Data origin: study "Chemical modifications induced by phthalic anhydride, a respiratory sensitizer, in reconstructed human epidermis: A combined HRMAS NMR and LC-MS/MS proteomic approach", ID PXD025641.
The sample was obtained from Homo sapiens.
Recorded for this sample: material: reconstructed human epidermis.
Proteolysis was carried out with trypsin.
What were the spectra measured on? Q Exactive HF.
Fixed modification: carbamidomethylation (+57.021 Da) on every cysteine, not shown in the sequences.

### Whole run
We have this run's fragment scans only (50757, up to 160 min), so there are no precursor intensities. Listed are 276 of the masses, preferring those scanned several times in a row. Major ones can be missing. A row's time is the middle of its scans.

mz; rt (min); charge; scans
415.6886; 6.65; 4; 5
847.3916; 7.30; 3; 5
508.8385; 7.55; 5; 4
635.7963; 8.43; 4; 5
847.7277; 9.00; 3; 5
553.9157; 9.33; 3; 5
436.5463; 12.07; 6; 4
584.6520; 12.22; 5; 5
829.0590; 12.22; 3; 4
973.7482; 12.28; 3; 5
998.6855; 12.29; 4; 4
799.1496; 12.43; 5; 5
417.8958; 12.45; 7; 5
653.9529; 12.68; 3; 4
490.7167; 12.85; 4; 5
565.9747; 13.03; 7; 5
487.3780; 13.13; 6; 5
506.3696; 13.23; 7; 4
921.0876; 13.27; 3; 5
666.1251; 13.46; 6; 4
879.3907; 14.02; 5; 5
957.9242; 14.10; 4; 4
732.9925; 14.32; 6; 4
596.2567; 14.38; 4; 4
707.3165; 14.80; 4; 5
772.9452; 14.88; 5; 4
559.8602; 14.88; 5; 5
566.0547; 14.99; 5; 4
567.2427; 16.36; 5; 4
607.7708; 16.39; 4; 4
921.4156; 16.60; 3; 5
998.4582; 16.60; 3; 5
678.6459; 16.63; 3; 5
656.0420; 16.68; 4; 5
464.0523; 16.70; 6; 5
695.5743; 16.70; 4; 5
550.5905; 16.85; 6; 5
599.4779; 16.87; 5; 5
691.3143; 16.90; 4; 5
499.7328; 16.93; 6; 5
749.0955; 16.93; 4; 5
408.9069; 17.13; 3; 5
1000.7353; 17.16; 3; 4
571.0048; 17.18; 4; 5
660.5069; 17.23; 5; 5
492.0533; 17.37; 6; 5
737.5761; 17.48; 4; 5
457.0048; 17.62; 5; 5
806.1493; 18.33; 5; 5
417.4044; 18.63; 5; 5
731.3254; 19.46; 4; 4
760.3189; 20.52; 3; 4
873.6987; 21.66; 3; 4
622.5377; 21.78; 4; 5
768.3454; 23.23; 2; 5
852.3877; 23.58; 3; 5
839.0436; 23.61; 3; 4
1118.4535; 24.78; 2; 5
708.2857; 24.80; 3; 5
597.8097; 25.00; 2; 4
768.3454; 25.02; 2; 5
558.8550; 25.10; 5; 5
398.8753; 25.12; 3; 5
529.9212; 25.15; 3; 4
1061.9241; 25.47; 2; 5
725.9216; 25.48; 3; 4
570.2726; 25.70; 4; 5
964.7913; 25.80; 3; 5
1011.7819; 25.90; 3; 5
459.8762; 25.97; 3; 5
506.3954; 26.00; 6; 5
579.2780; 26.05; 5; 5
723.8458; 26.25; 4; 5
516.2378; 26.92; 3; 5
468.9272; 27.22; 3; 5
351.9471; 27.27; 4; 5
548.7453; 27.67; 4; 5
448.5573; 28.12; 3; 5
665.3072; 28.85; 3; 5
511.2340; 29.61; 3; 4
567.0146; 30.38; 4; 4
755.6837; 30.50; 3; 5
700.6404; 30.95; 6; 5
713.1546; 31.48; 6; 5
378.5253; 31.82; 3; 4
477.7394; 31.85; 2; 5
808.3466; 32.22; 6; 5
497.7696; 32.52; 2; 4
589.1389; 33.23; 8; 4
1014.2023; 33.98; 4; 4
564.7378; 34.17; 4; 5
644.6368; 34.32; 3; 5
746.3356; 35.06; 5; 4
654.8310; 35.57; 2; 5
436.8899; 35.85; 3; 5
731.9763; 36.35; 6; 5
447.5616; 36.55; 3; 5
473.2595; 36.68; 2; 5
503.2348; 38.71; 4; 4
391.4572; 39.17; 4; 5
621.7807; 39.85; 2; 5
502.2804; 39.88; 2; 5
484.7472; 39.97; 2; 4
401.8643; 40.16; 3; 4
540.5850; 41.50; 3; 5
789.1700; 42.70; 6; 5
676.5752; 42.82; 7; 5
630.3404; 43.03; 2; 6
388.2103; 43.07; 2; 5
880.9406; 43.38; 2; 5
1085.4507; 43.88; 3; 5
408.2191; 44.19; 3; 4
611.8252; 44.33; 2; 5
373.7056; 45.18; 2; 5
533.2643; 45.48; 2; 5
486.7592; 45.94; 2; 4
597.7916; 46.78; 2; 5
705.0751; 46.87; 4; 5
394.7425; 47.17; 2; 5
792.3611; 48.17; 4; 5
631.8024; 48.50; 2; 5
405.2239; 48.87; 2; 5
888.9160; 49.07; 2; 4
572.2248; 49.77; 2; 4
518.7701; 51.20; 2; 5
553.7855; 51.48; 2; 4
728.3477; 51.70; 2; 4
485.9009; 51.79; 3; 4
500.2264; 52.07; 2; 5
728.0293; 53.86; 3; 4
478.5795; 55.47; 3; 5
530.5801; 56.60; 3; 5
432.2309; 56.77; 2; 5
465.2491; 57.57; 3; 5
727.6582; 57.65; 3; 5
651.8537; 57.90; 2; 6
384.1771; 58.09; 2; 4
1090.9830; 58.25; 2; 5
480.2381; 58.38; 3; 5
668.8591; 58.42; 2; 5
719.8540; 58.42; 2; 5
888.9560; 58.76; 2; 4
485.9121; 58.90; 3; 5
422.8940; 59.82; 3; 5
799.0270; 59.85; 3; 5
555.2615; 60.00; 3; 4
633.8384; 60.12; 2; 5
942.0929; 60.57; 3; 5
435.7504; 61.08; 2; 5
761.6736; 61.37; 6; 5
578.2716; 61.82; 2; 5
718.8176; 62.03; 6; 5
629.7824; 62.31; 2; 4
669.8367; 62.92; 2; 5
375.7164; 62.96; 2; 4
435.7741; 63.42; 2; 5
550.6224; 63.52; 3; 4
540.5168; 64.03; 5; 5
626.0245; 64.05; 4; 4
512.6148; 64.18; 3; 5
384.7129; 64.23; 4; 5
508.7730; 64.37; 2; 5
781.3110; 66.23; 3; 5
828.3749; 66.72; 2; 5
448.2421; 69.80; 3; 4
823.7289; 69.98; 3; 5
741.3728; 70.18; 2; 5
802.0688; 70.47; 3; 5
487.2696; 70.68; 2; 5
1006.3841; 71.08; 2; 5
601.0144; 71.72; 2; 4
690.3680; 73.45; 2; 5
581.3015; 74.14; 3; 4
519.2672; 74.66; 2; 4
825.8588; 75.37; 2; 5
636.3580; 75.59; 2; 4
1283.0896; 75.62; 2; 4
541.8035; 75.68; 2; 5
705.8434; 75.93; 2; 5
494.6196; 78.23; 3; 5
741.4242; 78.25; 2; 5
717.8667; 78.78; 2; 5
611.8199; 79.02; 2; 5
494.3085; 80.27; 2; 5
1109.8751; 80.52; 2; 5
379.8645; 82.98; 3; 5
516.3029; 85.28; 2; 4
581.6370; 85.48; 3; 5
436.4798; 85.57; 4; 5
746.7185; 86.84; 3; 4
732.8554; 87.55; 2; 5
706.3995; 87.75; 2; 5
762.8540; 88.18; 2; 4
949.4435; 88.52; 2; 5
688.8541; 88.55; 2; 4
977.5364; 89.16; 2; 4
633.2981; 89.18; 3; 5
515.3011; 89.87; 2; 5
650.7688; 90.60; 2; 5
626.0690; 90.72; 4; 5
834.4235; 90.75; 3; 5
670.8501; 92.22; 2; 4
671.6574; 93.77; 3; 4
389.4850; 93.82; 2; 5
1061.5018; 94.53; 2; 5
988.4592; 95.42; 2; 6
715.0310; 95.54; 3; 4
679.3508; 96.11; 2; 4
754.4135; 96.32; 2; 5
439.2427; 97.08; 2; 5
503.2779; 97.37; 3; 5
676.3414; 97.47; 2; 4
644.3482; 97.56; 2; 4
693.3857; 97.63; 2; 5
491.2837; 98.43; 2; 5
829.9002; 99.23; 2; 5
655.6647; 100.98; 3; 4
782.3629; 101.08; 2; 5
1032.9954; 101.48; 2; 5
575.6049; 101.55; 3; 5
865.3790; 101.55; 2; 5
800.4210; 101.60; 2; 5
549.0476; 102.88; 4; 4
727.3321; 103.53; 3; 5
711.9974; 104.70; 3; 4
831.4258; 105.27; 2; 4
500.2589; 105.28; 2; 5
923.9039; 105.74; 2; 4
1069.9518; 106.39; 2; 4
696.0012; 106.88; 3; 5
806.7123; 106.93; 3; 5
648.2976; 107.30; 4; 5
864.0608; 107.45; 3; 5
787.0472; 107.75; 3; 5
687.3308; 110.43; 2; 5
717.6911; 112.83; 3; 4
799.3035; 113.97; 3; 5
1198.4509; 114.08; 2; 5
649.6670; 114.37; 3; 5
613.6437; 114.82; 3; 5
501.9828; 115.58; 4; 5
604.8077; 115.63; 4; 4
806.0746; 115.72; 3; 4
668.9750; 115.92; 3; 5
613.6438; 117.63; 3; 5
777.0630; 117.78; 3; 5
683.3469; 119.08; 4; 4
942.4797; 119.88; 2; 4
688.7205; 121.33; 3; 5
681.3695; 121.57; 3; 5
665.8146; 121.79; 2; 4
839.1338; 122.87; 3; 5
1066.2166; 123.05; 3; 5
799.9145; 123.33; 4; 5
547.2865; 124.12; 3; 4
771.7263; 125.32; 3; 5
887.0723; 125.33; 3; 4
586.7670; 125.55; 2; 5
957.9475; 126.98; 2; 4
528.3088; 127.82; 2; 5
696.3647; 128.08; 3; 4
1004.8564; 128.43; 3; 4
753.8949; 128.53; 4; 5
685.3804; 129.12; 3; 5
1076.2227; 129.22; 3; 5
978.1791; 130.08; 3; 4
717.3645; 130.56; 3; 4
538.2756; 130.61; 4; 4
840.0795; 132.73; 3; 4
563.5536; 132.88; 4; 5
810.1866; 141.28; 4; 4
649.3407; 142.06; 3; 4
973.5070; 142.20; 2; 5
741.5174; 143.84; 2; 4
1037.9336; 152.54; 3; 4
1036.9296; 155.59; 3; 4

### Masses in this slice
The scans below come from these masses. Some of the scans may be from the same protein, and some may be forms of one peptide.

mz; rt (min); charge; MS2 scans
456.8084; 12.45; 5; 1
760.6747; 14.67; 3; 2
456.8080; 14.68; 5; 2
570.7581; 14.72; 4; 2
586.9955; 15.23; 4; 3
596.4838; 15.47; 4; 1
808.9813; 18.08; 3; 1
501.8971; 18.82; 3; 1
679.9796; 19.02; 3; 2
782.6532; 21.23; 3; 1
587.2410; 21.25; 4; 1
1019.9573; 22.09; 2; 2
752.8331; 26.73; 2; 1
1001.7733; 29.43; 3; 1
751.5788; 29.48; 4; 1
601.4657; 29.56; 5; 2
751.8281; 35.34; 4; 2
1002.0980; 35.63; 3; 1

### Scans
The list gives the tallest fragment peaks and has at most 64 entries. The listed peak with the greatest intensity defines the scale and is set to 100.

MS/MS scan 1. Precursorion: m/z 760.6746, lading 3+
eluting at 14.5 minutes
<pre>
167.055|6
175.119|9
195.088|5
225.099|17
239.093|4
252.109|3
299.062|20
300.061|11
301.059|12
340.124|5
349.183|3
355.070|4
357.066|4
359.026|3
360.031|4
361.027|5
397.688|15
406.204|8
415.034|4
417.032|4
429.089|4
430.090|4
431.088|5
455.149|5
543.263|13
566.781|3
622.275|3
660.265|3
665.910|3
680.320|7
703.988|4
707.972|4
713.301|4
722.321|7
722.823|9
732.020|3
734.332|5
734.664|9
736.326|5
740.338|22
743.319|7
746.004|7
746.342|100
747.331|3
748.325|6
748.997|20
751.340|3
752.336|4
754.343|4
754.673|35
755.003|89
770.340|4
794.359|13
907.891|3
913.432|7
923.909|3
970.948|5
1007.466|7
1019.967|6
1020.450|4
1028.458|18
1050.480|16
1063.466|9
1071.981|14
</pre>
Interpreted peaks: y1 (175.119), int(HG) (195.088), b2 (225.099), int(NH) (252.109), b3 (340.124), y3 (349.183), y7^2 (397.688), y4 (406.204), b4 (455.149), y5 (543.263), y6 (680.320), precursor-H2O^3 (754.673), precursor-NH3^3 (755.003), y7 (794.359), y17^2 (913.432), y18^2 (970.948), y19-NH3^2 (1019.967), y19^2 (1028.458), y20-NH3^2 (1063.466), y20^2 (1071.981)
Rank 1: HSDDSERLSGSASR[+0.9840]NHHGSSR
Certainty: possible, 50%
Other contenders: HSDDSERLSGSASRN[+0.9840]HHGSSR (unlikely, 35%)
From: Filaggrin (FLG, P20930)

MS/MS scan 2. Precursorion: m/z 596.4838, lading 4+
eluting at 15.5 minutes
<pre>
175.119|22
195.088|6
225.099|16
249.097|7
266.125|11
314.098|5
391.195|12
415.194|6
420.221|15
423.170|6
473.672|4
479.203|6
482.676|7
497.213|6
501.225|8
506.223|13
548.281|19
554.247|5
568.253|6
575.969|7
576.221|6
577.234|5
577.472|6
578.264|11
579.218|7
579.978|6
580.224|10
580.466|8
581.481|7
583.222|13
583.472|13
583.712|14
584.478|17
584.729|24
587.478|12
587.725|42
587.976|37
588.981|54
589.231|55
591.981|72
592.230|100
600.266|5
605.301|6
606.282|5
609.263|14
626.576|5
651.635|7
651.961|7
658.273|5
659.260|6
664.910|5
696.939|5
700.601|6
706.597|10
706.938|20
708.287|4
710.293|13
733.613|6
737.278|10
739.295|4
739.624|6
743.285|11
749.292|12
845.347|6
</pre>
Interpreted peaks: y1 (175.119), int(HS) (225.099), b2-NH3 (249.097), b2 (266.125), y3 (391.195), y7^2 (423.170), b9-H2O^2 (473.672), b5-H2O (479.203), b9^2 (482.676), b5 (497.213), y8^2 (501.225), y4 (506.223), b6-H2O (578.264), b11^2 (583.712), precursor-H2O^4 (591.981), precursor-NH3^4 (592.230), y10-H2O^2 (600.266), y10^2 (609.263), b17^3 (626.576), y11-NH3^2 (658.273), b18^3 (664.910), y19^3 (706.597), y19^3 isotope (706.938), y6 (708.287), y12^2 (710.293), y20^3 (749.292), y7 (845.347)
Rank 1: HQGSSVSQDSDSERHSDDSER + a calcium ion in place of two protons (+37.947 Da) (site open)
Certainty: probable, 90%
From: Filaggrin (FLG, P20930)

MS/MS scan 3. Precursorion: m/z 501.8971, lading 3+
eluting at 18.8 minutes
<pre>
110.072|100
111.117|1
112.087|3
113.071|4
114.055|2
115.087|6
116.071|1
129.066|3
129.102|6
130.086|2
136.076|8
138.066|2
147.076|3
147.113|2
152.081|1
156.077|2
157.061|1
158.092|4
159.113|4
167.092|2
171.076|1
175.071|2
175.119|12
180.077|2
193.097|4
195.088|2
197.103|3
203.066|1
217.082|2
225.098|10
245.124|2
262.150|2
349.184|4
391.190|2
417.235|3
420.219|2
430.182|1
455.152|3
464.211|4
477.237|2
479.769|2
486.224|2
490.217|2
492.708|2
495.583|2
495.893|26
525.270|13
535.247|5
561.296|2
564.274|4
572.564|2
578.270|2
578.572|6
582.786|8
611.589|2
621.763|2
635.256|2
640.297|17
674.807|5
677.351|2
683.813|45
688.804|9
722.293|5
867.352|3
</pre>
Interpreted peaks: imm H (110.072), imm R-NH3 (112.087), y1-NH3 (158.092), int(SD-CO) (175.071), y1 (175.119), a2 (197.103), int(SD) (203.066), int(SE) (217.082), b2 (225.098), y2-NH3 (245.124), y2 (262.150), y8^2 (417.235), y4 (420.219), b4 (455.152), y5 (477.237), precursor-H2O^3 (495.893), y10^2 (525.270), y6 (564.274), y11^2 (582.786), b12^2 (621.763), y12^2 (640.297), y13-H2O^2 (674.807), y7 (677.351), y13^2 (683.813)
Rank 1: HSDDSERLSGSASR
Certainty: confident, 99%
From: Filaggrin (FLG, P20930)

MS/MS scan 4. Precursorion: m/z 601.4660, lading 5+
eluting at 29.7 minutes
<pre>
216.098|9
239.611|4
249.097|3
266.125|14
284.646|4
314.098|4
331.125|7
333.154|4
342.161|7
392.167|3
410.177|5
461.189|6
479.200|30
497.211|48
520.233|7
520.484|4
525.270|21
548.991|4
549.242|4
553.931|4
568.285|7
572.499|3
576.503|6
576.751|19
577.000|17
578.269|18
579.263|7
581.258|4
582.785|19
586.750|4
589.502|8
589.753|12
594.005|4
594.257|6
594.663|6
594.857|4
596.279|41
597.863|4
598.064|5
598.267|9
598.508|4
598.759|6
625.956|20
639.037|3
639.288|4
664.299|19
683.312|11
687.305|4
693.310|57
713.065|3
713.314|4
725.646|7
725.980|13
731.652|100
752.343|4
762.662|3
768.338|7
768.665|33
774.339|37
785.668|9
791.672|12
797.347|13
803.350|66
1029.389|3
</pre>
Interpreted peaks: int(SQ) (216.098), b2-NH3 (249.097), b2 (266.125), int(SQD) (331.125), b7-H2O^2 (333.154), b7^2 (342.161), b4-H2O (392.167), b4 (410.177), b5-H2O (479.200), b5 (497.211), y10^2 (525.270), y15^3 (553.931), a6 (568.285), b6-H2O (578.269), y11^2 (582.785), b6 (596.279), precursor-H2O^5 (597.863), precursor-NH3^5 (598.064), precursor-NH3^5 isotope (598.267), y17^3 (625.956), y18^3 (664.299), b7 (683.312), y19^3 (693.310), y20^3 (731.652), y14^2 (752.343), y21^3 (774.339), y22^3 (803.350)
Rank 1: HQGSSVSQDSDSERHSDDSERLSGSASR
Certainty: probable, 90%
From: Filaggrin (FLG, P20930)

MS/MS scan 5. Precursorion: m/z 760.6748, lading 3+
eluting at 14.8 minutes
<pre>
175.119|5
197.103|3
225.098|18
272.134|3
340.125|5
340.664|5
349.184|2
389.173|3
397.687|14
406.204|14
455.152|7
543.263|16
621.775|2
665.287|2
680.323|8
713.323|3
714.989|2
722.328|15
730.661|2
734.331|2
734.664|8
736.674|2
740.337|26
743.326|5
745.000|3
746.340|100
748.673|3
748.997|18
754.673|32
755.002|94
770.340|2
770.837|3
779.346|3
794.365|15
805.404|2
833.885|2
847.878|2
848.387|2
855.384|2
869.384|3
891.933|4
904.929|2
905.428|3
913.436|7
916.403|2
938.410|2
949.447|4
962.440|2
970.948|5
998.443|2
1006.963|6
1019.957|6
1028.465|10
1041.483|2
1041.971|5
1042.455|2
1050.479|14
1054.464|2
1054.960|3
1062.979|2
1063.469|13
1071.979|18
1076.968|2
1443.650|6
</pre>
Relative to scan 3, the neutral mass is about 776.33 Da heavier. The peaks in common include that scan's b2, b4, b12^2 and y1. Shifted by that mass, divided by the ion's charge: that scan's y8^2 to 805.404 (y15^2 here), y10^2 to 913.436 (y17^2 here), y11^2 to 970.948 (y18^2 here), y12^2 to 1028.465 (y19^2 here), y13^2 to 1071.979 (y20^2 here).
Interpreted peaks: y1 (175.119), a2 (197.103), b2 (225.098), y5^2 (272.134), b3 (340.125), y6^2 (340.664), y3 (349.184), y4-NH3 (389.173), y7^2 (397.687), y4 (406.204), b4 (455.152), y5 (543.263), b12^2 (621.775), b13^2 (665.287), y6 (680.323), y20^3 (714.989), precursor-H2O^3 (754.673), precursor-NH3^3 (755.002), y7 (794.365), y15^2 (805.404), b16^2 (869.384), y17-NH3^2 (904.929), y17-NH3^2 isotope (905.428), y17^2 (913.436), y18-NH3^2 (962.440), y18^2 (970.948), y19-NH3^2 (1019.957), y19^2 (1028.465), y20-H2O^2 (1062.979), y20-NH3^2 (1063.469), y20^2 (1071.979)
Rank 1: HSDDSERLSGSASR[+0.9840]NHHGSSR
Certainty: possible, 55%
Other contenders: HSDDSERLSGSASRN[+0.9840]HHGSSR (unlikely, 35%)
From: Filaggrin (FLG, P20930)

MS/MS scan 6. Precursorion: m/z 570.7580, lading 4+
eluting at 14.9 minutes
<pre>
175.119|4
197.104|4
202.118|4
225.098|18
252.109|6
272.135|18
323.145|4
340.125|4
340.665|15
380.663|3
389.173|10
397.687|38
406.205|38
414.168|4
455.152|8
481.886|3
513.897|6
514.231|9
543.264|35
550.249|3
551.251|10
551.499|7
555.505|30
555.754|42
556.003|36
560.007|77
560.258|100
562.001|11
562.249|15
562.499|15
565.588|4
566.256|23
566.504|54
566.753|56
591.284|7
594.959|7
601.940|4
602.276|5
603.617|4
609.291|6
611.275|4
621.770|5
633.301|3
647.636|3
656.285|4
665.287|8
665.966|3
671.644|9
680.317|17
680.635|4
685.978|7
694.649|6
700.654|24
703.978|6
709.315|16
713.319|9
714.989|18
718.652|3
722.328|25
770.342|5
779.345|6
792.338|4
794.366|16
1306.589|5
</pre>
Against scan 3, the neutral mass is about 776.33 Da heavier. Shared peaks include that scan's b2, b4, b12^2 and y1.
Interpreted peaks: y1 (175.119), a2 (197.104), b2 (225.098), y5^2 (272.135), b3 (340.125), y6^2 (340.665), y7^2 (397.687), y4 (406.205), b7^2 (414.168), b4 (455.152), b9^2 (514.231), y5 (543.264), precursor-H2O^4 (566.256), precursor-NH3^4 (566.504), precursor-NH3^4 isotope (566.753), y17^3 (609.291), b12^2 (621.770), y18^3 (647.636), b13-H2O^2 (656.285), b13^2 (665.287), y6 (680.317), y19^3 (685.978), y20^3 (714.989), b15-NH3^2 (792.338), y7 (794.366)
Rank 1: HSDDSERLSGSASR[+0.9840]NHHGSSR
Certainty: probable, 90%
From: Filaggrin (FLG, P20930)

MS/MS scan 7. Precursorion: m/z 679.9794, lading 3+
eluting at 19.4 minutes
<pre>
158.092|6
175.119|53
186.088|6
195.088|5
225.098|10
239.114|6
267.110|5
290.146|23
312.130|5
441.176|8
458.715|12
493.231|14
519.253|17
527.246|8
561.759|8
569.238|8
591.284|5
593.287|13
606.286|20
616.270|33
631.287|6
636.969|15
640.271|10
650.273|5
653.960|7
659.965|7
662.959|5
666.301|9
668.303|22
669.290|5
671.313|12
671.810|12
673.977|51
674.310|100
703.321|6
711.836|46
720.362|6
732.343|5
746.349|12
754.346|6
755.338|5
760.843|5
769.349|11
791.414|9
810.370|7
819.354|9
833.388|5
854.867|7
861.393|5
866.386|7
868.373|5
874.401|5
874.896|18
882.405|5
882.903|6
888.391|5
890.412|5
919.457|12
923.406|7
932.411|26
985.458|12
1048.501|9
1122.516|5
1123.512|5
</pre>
Interpreted peaks: y1-NH3 (158.092), y1 (175.119), y2 (290.146), b8^2 (458.715), y8^2 (493.231), b9^2 (527.246), y9^2 (561.759), b5 (616.270), y16^3 (636.969), y5-H2O (666.301), precursor-H2O^3 (673.977), precursor-NH3^3 (674.310), y12-NH3^2 (703.321), y12^2 (711.836), b13^2 (746.349), y13-NH3^2 (760.843), y13^2 (769.349), b14^2 (810.370), b15-NH3^2 (866.386), b15^2 (874.896), y15-NH3^2 (882.405), y15-NH3^2 isotope (882.903), y7 (888.391), b16-H2O^2 (923.406), b16^2 (932.411), y8 (985.458), y9 (1122.516), y9 isotope (1123.512)
Rank 1: EQSRDGSRHPGFHQEDR
Certainty: confident, 99%
From: Filaggrin (FLG, P20930)

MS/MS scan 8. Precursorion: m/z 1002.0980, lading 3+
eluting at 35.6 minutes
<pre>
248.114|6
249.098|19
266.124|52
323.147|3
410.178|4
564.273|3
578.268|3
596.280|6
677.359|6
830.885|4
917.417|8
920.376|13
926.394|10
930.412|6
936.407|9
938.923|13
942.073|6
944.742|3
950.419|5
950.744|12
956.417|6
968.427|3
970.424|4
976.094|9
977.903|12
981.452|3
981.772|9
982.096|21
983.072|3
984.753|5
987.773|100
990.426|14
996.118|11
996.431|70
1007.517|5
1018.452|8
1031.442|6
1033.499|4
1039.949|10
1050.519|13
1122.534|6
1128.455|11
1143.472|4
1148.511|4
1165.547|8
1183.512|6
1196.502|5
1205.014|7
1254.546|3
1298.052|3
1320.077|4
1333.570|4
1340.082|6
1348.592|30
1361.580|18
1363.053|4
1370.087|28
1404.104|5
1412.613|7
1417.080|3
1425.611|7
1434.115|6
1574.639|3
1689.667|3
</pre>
Compared with scan 4, this peptide measures about 0.98 Da heavier. Shared peaks include that scan's b2, b4 and b6.
Interpreted peaks: b2-H2O (248.114), b2-NH3 (249.098), b2 (266.124), b3 (323.147), b4 (410.178), y6 (564.273), b6-H2O (578.268), b6 (596.280), y7 (677.359), y15^2 (830.885), b17^2 (920.376), b9 (926.394), y17-NH3^2 (930.412), y17^2 (938.923), y27^3 (956.417), y18^2 (996.431), y19-NH3^2 (1031.442), y10-NH3 (1033.499), y19^2 (1039.949), y10 (1050.519), b11 (1128.455), y11-NH3 (1148.511), y11 (1165.547), y22-NH3^2 (1196.502), y22^2 (1205.014), y23^2 (1254.546), y24^2 (1298.052), y26-NH3^2 (1361.580), y26^2 (1370.087), y27-NH3^2 (1425.611), y27^2 (1434.115)
Rank 1: HQGSSVSQDSDSERHSDDSER[+0.9840]LSGSASR
Certainty: probable, 85%
From: Filaggrin (FLG, P20930)

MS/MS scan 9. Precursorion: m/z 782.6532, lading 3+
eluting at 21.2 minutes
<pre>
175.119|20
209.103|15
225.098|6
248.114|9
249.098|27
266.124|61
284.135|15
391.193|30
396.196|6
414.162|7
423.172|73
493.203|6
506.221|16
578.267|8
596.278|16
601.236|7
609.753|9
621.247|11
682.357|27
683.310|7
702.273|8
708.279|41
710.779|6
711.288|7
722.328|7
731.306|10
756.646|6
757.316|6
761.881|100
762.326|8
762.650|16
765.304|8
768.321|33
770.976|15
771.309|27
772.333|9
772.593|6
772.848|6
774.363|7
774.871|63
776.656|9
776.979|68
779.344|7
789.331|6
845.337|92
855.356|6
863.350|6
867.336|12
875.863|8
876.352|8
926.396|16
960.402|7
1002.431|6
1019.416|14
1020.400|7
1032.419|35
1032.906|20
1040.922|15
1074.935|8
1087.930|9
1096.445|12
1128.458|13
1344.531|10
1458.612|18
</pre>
Against scan 8, the neutral mass is about 658.33 Da lighter. Recurring here: that scan's b2, b6, b9 and b11. Moved by the same mass, divided by the ion's charge: that scan's y17^2 to 609.753 (y10^2 here), y19^2 to 710.779 (y12^2 here), y26^2 to 1040.922 (y19^2 here).
Interpreted peaks: y1 (175.119), int(HS) (225.098), b2-H2O (248.114), b2-NH3 (249.098), b2 (266.124), y3 (391.193), y7^2 (423.172), y8-NH3^2 (493.203), y4 (506.221), b6-H2O (578.267), b6 (596.278), y10-NH3^2 (601.236), y10^2 (609.753), y5 (621.247), b7 (683.310), y12-NH3^2 (702.273), y6 (708.279), y12^2 (710.779), y12^2 isotope (711.288), precursor-H2O^3 (776.656), precursor-NH3^3 (776.979), y7 (845.337), b16^2 (863.350), b9 (926.396), y8 (1002.431), y19^2 (1040.922), b11 (1128.458), b13 (1344.531)
Rank 1: HQGSSVSQDSDSER[+0.9840]HSDDSER
Certainty: probable, 90%
From: Filaggrin (FLG, P20930)

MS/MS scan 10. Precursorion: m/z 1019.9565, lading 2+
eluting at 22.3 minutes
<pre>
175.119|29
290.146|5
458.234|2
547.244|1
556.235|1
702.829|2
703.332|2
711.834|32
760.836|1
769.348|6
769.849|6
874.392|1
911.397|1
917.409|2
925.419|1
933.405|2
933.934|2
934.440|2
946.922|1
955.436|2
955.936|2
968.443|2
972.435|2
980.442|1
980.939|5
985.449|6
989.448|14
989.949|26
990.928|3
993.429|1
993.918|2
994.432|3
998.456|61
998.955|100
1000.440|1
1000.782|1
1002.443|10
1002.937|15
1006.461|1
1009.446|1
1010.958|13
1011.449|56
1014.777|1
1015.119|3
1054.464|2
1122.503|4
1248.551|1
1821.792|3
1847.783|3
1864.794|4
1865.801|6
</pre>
Interpreted peaks: y1 (175.119), y2 (290.146), y4 (547.244), y12-H2O^2 (702.829), y12-H2O^2 isotope (703.332), y12^2 (711.834), y13-NH3^2 (760.836), y13^2 (769.348), y13^2 isotope (769.849), b8 (917.409), y16-NH3^2 (946.922), y16^2 (955.436), y16^2 isotope (955.936), y8 (985.449), precursor-H2O^2 (1010.958), precursor-NH3^2 (1011.449), b9 (1054.464), y9 (1122.503), b16-NH3 (1847.783), b16 (1864.794), b16 isotope (1865.801)
Rank 1: EQ[+0.9840]SRDGSRHPGFHQEDR
Certainty: unlikely, 35%
From: Filaggrin (FLG, P20930), if the peptide is right

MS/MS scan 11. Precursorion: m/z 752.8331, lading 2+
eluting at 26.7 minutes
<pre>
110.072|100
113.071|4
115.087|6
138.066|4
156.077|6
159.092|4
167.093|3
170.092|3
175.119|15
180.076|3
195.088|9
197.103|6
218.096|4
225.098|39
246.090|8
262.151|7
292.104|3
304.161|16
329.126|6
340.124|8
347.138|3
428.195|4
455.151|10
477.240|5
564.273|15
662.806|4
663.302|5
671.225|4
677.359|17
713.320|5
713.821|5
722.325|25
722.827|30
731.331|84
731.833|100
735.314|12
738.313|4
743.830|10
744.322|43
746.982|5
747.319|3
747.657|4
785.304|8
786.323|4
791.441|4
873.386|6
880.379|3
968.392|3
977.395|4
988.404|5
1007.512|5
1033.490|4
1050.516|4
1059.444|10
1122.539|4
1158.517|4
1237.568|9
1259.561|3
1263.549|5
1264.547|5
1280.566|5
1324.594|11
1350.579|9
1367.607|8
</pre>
Relative to scan 3, this peptide measures about 0.98 Da heavier. The peaks in common include that scan's b2, b4, y1, y2, y5, y6 and y7.
Interpreted peaks: imm H (110.072), y1 (175.119), a2 (197.103), b2 (225.098), y2 (262.151), b3 (340.124), b4 (455.151), y5 (477.240), y6 (564.273), b6 (671.225), y7 (677.359), precursor-H2O^2 (743.830), precursor-NH3^2 (744.322), y10-NH3 (1033.490), y10 (1050.516), y12-NH3 (1263.549), y12-NH3 isotope (1264.547), y12 (1280.566), y13-NH3 (1350.579), y13 (1367.607)
Rank 1: HSDDSER[+0.9840]LSGSASR
Certainty: probable, 90%
From: Filaggrin (FLG, P20930)

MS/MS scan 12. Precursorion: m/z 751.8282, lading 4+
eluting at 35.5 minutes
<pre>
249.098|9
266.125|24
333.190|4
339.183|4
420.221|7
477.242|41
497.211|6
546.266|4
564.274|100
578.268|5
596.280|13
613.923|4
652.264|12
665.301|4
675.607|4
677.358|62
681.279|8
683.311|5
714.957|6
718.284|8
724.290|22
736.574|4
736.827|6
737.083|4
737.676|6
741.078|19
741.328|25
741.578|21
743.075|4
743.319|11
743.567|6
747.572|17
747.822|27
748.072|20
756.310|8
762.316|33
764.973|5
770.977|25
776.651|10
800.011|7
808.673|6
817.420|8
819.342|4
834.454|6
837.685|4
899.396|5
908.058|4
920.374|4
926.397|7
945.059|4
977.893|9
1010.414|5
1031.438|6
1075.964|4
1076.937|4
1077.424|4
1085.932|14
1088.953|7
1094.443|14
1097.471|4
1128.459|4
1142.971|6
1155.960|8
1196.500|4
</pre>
The same neutral mass as scan 8, in a different charge state and at about the same time. Shared peaks include scan 8's b2, b6, b9, b11, b17^2, y6 and y7.
Interpreted peaks: b2-NH3 (249.098), b2 (266.125), y3 (333.190), y7^2 (339.183), y4 (420.221), y5 (477.242), b5 (497.211), y6-H2O (546.266), y6 (564.274), b6-H2O (578.268), b6 (596.280), b17^3 (613.923), b18^3 (652.264), b7-H2O (665.301), y7 (677.358), b19^3 (681.279), b7 (683.311), b20^3 (724.290), precursor-NH3^4 (747.572), precursor-NH3^4 isotope (747.822), precursor-NH3^4 2nd isotope (748.072), b21^3 (776.651), y8-NH3 (817.420), b15^2 (819.342), b17^2 (920.374), b9 (926.397), b18^2 (977.893), y19-NH3^2 (1031.438), b20-NH3^2 (1077.424), b20^2 (1085.932), y20-NH3^2 (1088.953), y20^2 (1097.471), b11 (1128.459), b21-NH3^2 (1155.960), y22-NH3^2 (1196.500)
Rank 1: HQGSSVSQDSDSERHSDDSER[+0.9840]LSGSASR
Certainty: probable, 90%
From: Filaggrin (FLG, P20930)

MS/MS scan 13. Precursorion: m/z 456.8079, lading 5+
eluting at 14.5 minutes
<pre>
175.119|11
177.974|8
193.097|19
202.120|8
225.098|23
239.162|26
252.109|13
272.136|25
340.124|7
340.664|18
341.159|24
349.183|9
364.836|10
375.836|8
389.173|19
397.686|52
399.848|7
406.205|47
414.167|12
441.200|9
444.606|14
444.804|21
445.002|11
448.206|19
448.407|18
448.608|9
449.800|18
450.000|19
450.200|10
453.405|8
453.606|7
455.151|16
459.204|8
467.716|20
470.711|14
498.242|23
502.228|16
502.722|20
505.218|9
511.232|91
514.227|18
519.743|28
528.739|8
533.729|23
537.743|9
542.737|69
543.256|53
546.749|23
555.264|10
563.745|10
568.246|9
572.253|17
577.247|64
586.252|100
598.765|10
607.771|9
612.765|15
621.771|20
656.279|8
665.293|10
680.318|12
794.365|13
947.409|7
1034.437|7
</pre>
The same neutral mass as scan 6, in a different charge state and at about the same time. Recurring here: that scan's b13^2, y1, y4, y5^2, y6, y6^2, y7 and y7^2.
Interpreted peaks: y1 (175.119), b2 (225.098), int(NH) (252.109), y5^2 (272.136), b3 (340.124), y6^2 (340.664), y3 (349.183), y7^2 (397.686), y4 (406.205), b7^2 (414.167), precursor-NH3^5 (453.405), precursor-NH3^5 isotope (453.606), b4 (455.151), y8-NH3^2 (467.716), b8^2 (470.711), b9-H2O^2 (505.218), y9-NH3^2 (511.232), b9^2 (514.227), y9^2 (519.743), b10-H2O^2 (533.729), b10^2 (542.737), y10-NH3^2 (546.749), y10^2 (555.264), b11-H2O^2 (577.247), b11^2 (586.252), b12-H2O^2 (612.765), b12^2 (621.771), b13-H2O^2 (656.279), b13^2 (665.293), y6 (680.318), y7 (794.365)
Rank 1: HSDDSERLSGSASR[+0.9840]NHHGSSR
Certainty: probable, 90%
From: Filaggrin (FLG, P20930)

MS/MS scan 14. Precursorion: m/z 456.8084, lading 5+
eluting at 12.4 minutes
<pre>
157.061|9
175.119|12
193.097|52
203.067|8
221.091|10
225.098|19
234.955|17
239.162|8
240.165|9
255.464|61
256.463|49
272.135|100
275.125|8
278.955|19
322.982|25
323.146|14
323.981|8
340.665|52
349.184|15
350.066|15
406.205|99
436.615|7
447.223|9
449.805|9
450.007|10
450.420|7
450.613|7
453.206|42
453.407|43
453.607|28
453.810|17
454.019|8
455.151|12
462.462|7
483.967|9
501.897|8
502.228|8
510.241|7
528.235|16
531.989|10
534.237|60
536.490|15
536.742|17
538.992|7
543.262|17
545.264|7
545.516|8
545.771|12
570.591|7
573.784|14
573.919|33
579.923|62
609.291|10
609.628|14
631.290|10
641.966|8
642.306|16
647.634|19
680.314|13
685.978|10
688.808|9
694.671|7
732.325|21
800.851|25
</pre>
The same precursor as scan 13, but 2 min earlier. A modification may sit on another residue here, which would move the fragments between the two sites. Recurring here: scan 13's b2, b4, y1, y3, y4, y5^2 and y6^2.
Interpreted peaks: y1 (175.119), int(SD) (203.067), b2 (225.098), y5^2 (272.135), int(HH) (275.125), y6^2 (340.665), y3 (349.184), y4 (406.205), precursor-H2O^5 (453.206), precursor-NH3^5 (453.407), precursor-NH3^5 isotope (453.607), precursor-NH3^5 2nd isotope (453.810), b4 (455.151), b15^3 (534.237), y5 (543.262), b16^3 (579.923), y17^3 (609.291), y17^3 isotope (609.628), y18^3 (647.634), y19^3 (685.978), b15^2 (800.851)
Rank 1: HSDDSERLSGSASRN[+0.9840]HHGSSR
Certainty: likely, 70%
Other contenders: HSDDSERLSGSASR[+0.9840]NHHGSSR (unlikely, 10%)
From: Filaggrin (FLG, P20930), if the peptide is right

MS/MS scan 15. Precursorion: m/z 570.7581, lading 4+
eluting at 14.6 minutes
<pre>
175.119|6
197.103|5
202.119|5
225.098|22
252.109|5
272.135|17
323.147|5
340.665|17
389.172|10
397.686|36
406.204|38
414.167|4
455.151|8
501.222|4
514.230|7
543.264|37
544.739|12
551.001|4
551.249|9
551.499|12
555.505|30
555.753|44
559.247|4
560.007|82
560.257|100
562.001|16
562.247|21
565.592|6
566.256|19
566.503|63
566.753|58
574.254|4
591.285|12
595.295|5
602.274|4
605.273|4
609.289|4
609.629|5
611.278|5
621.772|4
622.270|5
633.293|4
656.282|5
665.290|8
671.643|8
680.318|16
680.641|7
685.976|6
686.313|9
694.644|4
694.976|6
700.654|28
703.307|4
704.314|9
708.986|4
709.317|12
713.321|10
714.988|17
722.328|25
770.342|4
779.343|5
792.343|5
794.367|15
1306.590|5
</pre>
The same neutral mass as scan 13, at another charge and at about the same time. The peaks in common include that scan's b13^2, y1, y4, y5^2, y6, y6^2, y7 and y7^2.
Interpreted peaks: y1 (175.119), a2 (197.103), b2 (225.098), y5^2 (272.135), y6^2 (340.665), y4-NH3 (389.172), y7^2 (397.686), y4 (406.204), b7^2 (414.167), b4 (455.151), b9^2 (514.230), y5 (543.264), precursor-H2O^4 (566.256), precursor-NH3^4 (566.503), precursor-NH3^4 isotope (566.753), y17^3 (609.289), y17^3 isotope (609.629), b12^2 (621.772), b12^2 isotope (622.270), b13-H2O^2 (656.282), b13^2 (665.290), y6 (680.318), y19^3 (685.976), y19^3 isotope (686.313), y20^3 (714.988), b15-NH3^2 (792.343), y7 (794.367)
Rank 1: HSDDSERLSGSASR[+0.9840]NHHGSSR
Certainty: probable, 90%
From: Filaggrin (FLG, P20930)

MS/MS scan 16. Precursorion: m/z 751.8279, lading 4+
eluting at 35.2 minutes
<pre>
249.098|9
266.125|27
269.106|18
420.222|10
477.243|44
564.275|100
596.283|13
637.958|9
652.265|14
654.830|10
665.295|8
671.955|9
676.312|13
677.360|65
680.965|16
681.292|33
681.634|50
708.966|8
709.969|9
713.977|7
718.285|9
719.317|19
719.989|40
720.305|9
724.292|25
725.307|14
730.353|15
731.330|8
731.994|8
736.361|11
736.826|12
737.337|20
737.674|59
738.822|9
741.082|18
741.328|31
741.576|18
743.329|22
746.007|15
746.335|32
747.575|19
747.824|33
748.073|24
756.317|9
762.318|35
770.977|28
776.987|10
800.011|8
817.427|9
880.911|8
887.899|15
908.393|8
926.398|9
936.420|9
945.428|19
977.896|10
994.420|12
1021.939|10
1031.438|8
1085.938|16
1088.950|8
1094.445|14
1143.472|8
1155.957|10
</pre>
Interpreted peaks: b2-NH3 (249.098), b2 (266.125), y4 (420.222), y5 (477.243), y6 (564.275), b6 (596.283), b18^3 (652.265), y7 (677.360), b20^3 (724.292), precursor-NH3^4 (747.575), precursor-NH3^4 isotope (747.824), precursor-NH3^4 2nd isotope (748.073), y8-NH3 (817.427), b9-H2O (908.393), b9 (926.398), b18^2 (977.896), y19-NH3^2 (1031.438), b20^2 (1085.938), y20-NH3^2 (1088.950), b21-NH3^2 (1155.957)
Rank 1: HQGSSVSQDSDSERHSDDSER[+0.9840]LSGSASR
Certainty: possible, 40%
From: Filaggrin (FLG, P20930), if the peptide is right

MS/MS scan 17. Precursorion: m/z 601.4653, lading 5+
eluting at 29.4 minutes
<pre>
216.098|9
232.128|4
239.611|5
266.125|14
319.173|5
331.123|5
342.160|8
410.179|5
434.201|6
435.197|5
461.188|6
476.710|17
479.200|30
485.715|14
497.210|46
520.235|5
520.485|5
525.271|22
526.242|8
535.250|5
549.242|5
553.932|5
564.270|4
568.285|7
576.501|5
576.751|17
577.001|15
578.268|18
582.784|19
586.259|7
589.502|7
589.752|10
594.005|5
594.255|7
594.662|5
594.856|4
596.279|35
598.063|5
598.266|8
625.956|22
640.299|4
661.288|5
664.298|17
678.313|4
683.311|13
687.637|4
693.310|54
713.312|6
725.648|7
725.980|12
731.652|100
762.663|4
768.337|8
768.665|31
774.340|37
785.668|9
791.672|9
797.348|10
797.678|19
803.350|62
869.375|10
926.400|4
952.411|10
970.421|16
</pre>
The same precursor as scan 4 and at about the same time. Recurring here: scan 4's y11^2, y15^3, y17^3, y18^3, y19^3, y20^3, y21^3 and y22^3.
Interpreted peaks: int(SQ) (216.098), b2 (266.125), int(SQD) (331.123), b7^2 (342.160), b4 (410.179), b5-H2O (479.200), b5 (497.210), y10^2 (525.271), y15^3 (553.932), y6 (564.270), a6 (568.285), b6-H2O (578.268), y11^2 (582.784), b6 (596.279), precursor-NH3^5 (598.063), precursor-NH3^5 isotope (598.266), y17^3 (625.956), y12^2 (640.299), y18^3 (664.298), b7 (683.311), y19^3 (693.310), y20^3 (731.652), y21^3 (774.340), y22^3 (803.350), b9 (926.400)
Rank 1: HQGSSVSQDSDSERHSDDSERLSGSASR
Certainty: confident, 99%
From: Filaggrin (FLG, P20930)

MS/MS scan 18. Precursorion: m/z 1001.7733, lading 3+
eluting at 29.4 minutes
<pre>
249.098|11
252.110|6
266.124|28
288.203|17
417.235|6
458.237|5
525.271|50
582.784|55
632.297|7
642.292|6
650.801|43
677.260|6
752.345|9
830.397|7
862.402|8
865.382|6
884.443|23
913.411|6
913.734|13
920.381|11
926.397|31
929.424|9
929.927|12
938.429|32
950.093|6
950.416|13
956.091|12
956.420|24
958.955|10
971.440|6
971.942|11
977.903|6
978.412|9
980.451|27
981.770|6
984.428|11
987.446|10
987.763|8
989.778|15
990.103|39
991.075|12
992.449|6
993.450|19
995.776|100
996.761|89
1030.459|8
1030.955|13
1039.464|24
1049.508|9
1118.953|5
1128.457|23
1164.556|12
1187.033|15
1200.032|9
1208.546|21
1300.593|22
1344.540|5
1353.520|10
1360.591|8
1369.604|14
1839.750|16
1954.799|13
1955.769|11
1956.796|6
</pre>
The same neutral mass as scan 4, at another charge and at about the same time. Recurring here: that scan's b2, y10^2, y11^2 and y14^2.
Interpreted peaks: b2-NH3 (249.098), b2 (266.124), y8^2 (417.235), y10^2 (525.271), y11^2 (582.784), y14^2 (752.345), y15^2 (830.397), b17^2 (920.381), b9 (926.397), y17-H2O^2 (929.424), y17-NH3^2 (929.927), y17^2 (938.429), y27^3 (956.091), y27^3 isotope (956.420), b18^2 (977.903), b18^2 isotope (978.412), y18-NH3^2 (987.446), precursor-H2O^3 (995.776), y19-H2O^2 (1030.459), y19-NH3^2 (1030.955), y19^2 (1039.464), b11 (1128.457), y11 (1164.556), b13 (1344.540), y26-H2O^2 (1360.591), y26^2 (1369.604), b17 (1839.750), b18 (1954.799)
Rank 1: HQGSSVSQDSDSERHSDDSERLSGSASR
Certainty: probable, 90%
From: Filaggrin (FLG, P20930)

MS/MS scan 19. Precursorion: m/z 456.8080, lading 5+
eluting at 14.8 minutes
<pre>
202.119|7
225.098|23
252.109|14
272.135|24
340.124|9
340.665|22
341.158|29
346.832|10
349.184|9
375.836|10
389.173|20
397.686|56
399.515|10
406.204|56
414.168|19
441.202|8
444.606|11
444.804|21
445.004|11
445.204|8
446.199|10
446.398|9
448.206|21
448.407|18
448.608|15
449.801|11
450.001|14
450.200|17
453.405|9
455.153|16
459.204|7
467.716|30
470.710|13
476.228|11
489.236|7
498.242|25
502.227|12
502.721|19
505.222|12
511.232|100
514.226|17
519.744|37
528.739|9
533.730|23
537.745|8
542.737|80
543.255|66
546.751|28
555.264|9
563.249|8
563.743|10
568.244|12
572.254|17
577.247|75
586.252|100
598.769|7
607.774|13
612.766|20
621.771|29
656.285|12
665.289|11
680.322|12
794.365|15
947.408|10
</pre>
Same neutral mass as scan 15, at another charge and at about the same time. Shared peaks include scan 15's b12^2, b13^2, y4, y5^2, y6, y6^2, y7 and y7^2.
Interpreted peaks: b2 (225.098), int(NH) (252.109), y5^2 (272.135), b3 (340.124), y6^2 (340.665), y9^3 (346.832), y3 (349.184), y7^2 (397.686), y4 (406.204), b7^2 (414.168), precursor-NH3^5 (453.405), b4 (455.153), y8-NH3^2 (467.716), b8^2 (470.710), y8^2 (476.228), b9-H2O^2 (505.222), y9-NH3^2 (511.232), b9^2 (514.226), y9^2 (519.744), b10-H2O^2 (533.730), b10^2 (542.737), y10-NH3^2 (546.751), y10^2 (555.264), b11-H2O^2 (577.247), b11^2 (586.252), b12-H2O^2 (612.766), b12^2 (621.771), b13-H2O^2 (656.285), b13^2 (665.289), y6 (680.322), y7 (794.365)
Rank 1: HSDDSERLSGSASR[+0.9840]NHHGSSR
Certainty: probable, 90%
From: Filaggrin (FLG, P20930)

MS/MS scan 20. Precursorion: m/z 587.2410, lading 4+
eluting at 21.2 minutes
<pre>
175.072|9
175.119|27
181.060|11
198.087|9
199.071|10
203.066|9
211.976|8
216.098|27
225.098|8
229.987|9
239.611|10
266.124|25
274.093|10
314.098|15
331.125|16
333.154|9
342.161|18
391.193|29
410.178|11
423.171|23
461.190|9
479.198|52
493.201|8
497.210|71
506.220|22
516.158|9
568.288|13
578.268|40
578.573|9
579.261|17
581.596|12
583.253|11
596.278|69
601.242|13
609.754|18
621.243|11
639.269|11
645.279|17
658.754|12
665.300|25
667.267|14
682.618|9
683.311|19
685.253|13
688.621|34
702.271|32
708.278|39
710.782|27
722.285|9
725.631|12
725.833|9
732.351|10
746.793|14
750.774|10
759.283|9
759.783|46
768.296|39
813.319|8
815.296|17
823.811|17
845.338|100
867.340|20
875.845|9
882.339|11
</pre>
Same neutral mass as scan 9, at another charge and at about the same time. Shared peaks include that scan's y3, y4, y5, y6, y7, y7^2, y10^2 and y12^2.
Interpreted peaks: int(SS) (175.072), y1 (175.119), int(SQ-H2O) (198.087), int(DS) (203.066), int(SQ) (216.098), int(HS) (225.098), b2 (266.124), int(SQD) (331.125), b7-H2O^2 (333.154), b7^2 (342.161), y3 (391.193), b4 (410.178), y7^2 (423.171), b5-H2O (479.198), y8-NH3^2 (493.201), b5 (497.210), y4 (506.220), a6 (568.288), b6-H2O (578.268), b6 (596.278), y10-NH3^2 (601.242), y10^2 (609.754), y5 (621.243), y11-NH3^2 (658.754), b7-H2O (665.300), y11^2 (667.267), b7 (683.311), y12-NH3^2 (702.271), y6 (708.278), y12^2 (710.782), y13-H2O^2 (759.283), y13-NH3^2 (759.783), y13^2 (768.296), y14-NH3^2 (823.811), y7 (845.338), y15^2 (875.845)
Rank 1: HQGSSVSQDSDSER[+0.9840]HSDDSER
Certainty: probable, 90%
From: Filaggrin (FLG, P20930)

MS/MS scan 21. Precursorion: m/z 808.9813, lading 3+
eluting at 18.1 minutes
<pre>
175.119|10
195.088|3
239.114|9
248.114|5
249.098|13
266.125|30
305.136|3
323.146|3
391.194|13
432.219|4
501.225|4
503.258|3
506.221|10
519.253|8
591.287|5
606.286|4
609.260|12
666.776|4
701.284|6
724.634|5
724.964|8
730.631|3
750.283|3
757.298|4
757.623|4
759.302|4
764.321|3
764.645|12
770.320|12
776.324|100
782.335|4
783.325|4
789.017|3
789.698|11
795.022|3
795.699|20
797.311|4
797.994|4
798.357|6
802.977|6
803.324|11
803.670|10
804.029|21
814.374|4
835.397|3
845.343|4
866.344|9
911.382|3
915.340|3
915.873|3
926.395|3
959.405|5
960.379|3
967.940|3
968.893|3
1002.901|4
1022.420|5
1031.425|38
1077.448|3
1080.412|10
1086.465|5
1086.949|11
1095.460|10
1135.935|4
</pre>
Against scan 2, this peptide measures about 42.02 Da heavier. Shared peaks include that scan's b2, y1, y3, y4, y7, y8^2 and y10^2.
Interpreted peaks: y1 (175.119), b2-H2O (248.114), b2-NH3 (249.098), b2 (266.125), b3-H2O (305.136), b3 (323.146), y3 (391.194), y8^2 (501.225), y4 (506.221), y10^2 (609.260), y11^2 (666.776), y12-H3PO4^2 (701.284), y12^2 (750.283), precursor-H3PO4^3 (776.324), precursor-H2O^3 (802.977), y7 (845.343), y15-H3PO4^2 (866.344), b17-H3PO4^2 (911.382), y15^2 (915.340), y16-H3PO4^2 (915.873), b9 (926.395), y17-H3PO4^2 (959.405), b18-H3PO4^2 (968.893), y18-H3PO4^2 (1002.901), y19-H3PO4^2 (1031.425), y19^2 (1080.412), y20-H3PO4^2 (1095.460), y20-NH3^2 (1135.935)
Rank 1: HQGSSVSQDS[+79.9663]DSERHSDDSER
Certainty: confident, 98%
From: Filaggrin (FLG, P20930)

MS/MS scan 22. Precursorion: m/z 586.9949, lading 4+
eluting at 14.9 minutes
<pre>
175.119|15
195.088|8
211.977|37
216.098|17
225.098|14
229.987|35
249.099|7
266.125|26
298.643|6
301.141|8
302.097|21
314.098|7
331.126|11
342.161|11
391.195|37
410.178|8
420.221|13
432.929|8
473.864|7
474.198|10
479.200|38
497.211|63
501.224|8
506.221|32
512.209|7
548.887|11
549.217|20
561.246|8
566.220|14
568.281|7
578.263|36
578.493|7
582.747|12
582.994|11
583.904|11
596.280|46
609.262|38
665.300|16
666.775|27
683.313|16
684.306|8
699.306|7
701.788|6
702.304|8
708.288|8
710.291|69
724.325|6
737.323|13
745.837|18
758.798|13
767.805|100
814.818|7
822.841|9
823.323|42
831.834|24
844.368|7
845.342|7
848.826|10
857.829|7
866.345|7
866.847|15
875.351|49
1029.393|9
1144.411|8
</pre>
Against scan 20, this peptide measures about 0.98 Da lighter. Shared peaks include scan 20's b6, b7, b7^2, y1, y3, y4, y6 and y7. Shifted by that mass, divided by the ion's charge: that scan's y10^2 to 609.262, y11^2 to 666.775, y12^2 to 710.291, y13^2 to 767.805, y15^2 to 875.351.
Interpreted peaks: y1 (175.119), int(SQ) (216.098), int(HS) (225.098), b2-NH3 (249.099), b2 (266.125), b6^2 (298.643), int(SQD) (331.126), b7^2 (342.161), y3 (391.195), b4 (410.178), y12^3 (473.864), y12^3 isotope (474.198), b5-H2O (479.200), b5 (497.211), y8^2 (501.224), y4 (506.221), y13^3 (512.209), b6-H2O (578.263), precursor-NH3^4 (582.747), precursor-NH3^4 isotope (582.994), y15^3 (583.904), b6 (596.280), y10^2 (609.262), b7-H2O (665.300), y11^2 (666.775), b7 (683.313), y6 (708.288), y12^2 (710.291), y13-H2O^2 (758.798), y13^2 (767.805), y14-NH3^2 (823.323), y14^2 (831.834), y7 (845.342), y15-H2O^2 (866.345), y15-H2O^2 isotope (866.847), y15^2 (875.351)
Rank 1: HQGSSVSQDSDSERHSDDSER
Certainty: confident, 99%
From: Filaggrin (FLG, P20930)

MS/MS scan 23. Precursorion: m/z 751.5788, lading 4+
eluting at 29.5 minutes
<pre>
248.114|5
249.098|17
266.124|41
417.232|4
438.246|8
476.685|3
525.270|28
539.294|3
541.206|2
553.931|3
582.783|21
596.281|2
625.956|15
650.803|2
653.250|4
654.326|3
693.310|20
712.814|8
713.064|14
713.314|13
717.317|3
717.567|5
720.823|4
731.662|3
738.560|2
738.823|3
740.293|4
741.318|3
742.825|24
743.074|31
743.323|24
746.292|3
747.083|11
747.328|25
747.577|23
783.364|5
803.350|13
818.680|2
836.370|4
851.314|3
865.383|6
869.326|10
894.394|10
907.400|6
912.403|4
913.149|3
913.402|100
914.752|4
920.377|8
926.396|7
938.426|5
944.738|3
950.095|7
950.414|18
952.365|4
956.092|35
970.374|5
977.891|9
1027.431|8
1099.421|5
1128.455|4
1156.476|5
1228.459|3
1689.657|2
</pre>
Same neutral mass as scan 17, at another charge and at about the same time. The peaks in common include scan 17's b6, b9, y10^2, y11^2, y15^3, y17^3, y19^3 and y22^3.
Interpreted peaks: b2-H2O (248.114), b2-NH3 (249.098), b2 (266.124), y8^2 (417.232), y10^2 (525.270), y15^3 (553.931), y11^2 (582.783), b6 (596.281), y17^3 (625.956), y19^3 (693.310), y27^4 (717.317), y27^4 isotope (717.567), precursor-H2O^4 (747.083), precursor-NH3^4 (747.328), precursor-NH3^4 isotope (747.577), y22^3 (803.350), y23^3 (836.370), y24^3 (865.383), y25^3 (894.394), y26^3 (913.402), b17^2 (920.377), b9 (926.396), y17^2 (938.426), y27^3 (956.092), b18^2 (977.891), b11 (1128.455)
Rank 1: HQGSSVSQDSDSERHSDDSERLSGSASR
Certainty: probable, 90%
From: Filaggrin (FLG, P20930)
Probable second peptide in the scan: HQEEESETEEDEEDTPGHK/3 at m/z 752.30, with y4 (438.246), y5 (539.294), b5 (653.250), y7 (783.364), b7 (869.326), y8 (912.403), b8 (970.374), y9 (1027.431), b9 (1099.421), y10 (1156.476), b10 (1228.459)

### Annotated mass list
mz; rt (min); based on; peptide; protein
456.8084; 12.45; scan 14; HSDDSERLSGSASRN[+0.9840]HHGSSR (uncertain); FLG, if the peptide is right
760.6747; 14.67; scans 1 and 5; HSDDSERLSGSASR[+0.9840]NHHGSSR (site uncertain); FLG
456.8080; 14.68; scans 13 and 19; HSDDSERLSGSASR[+0.9840]NHHGSSR; FLG
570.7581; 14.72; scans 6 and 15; HSDDSERLSGSASR[+0.9840]NHHGSSR; FLG
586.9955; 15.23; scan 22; HQGSSVSQDSDSERHSDDSER; FLG
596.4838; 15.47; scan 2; HQGSSVSQDSDSERHSDDSER + a calcium ion in place of two protons (+37.947 Da) (site open); FLG
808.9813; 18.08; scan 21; HQGSSVSQDS[+79.9663]DSERHSDDSER; FLG
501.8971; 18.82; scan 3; HSDDSERLSGSASR; FLG
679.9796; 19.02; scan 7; EQSRDGSRHPGFHQEDR; FLG
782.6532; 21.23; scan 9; HQGSSVSQDSDSER[+0.9840]HSDDSER; FLG
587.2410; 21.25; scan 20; HQGSSVSQDSDSER[+0.9840]HSDDSER; FLG
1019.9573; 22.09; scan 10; EQ[+0.9840]SRDGSRHPGFHQEDR (only a guess); FLG, if the peptide is right
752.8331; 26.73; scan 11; HSDDSER[+0.9840]LSGSASR; FLG
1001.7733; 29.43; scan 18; HQGSSVSQDSDSERHSDDSERLSGSASR; FLG
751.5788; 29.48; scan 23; HQGSSVSQDSDSERHSDDSERLSGSASR; FLG
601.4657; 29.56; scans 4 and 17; HQGSSVSQDSDSERHSDDSERLSGSASR; FLG
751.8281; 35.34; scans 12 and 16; HQGSSVSQDSDSERHSDDSER[+0.9840]LSGSASR; FLG
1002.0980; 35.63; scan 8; HQGSSVSQDSDSERHSDDSER[+0.9840]LSGSASR; FLG

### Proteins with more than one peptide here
- Scans 1, 2, 3, 4, 5, 6, 7, 8, 9, 11, 12, 13, 15, 17, 18, 19, 20, 21, 22 and 23: 5 peptides of Filaggrin (FLG, P20930). These scans cover residues 1265-1316 of its 4061 residues. Scans 10, 14 and 16 may belong here too.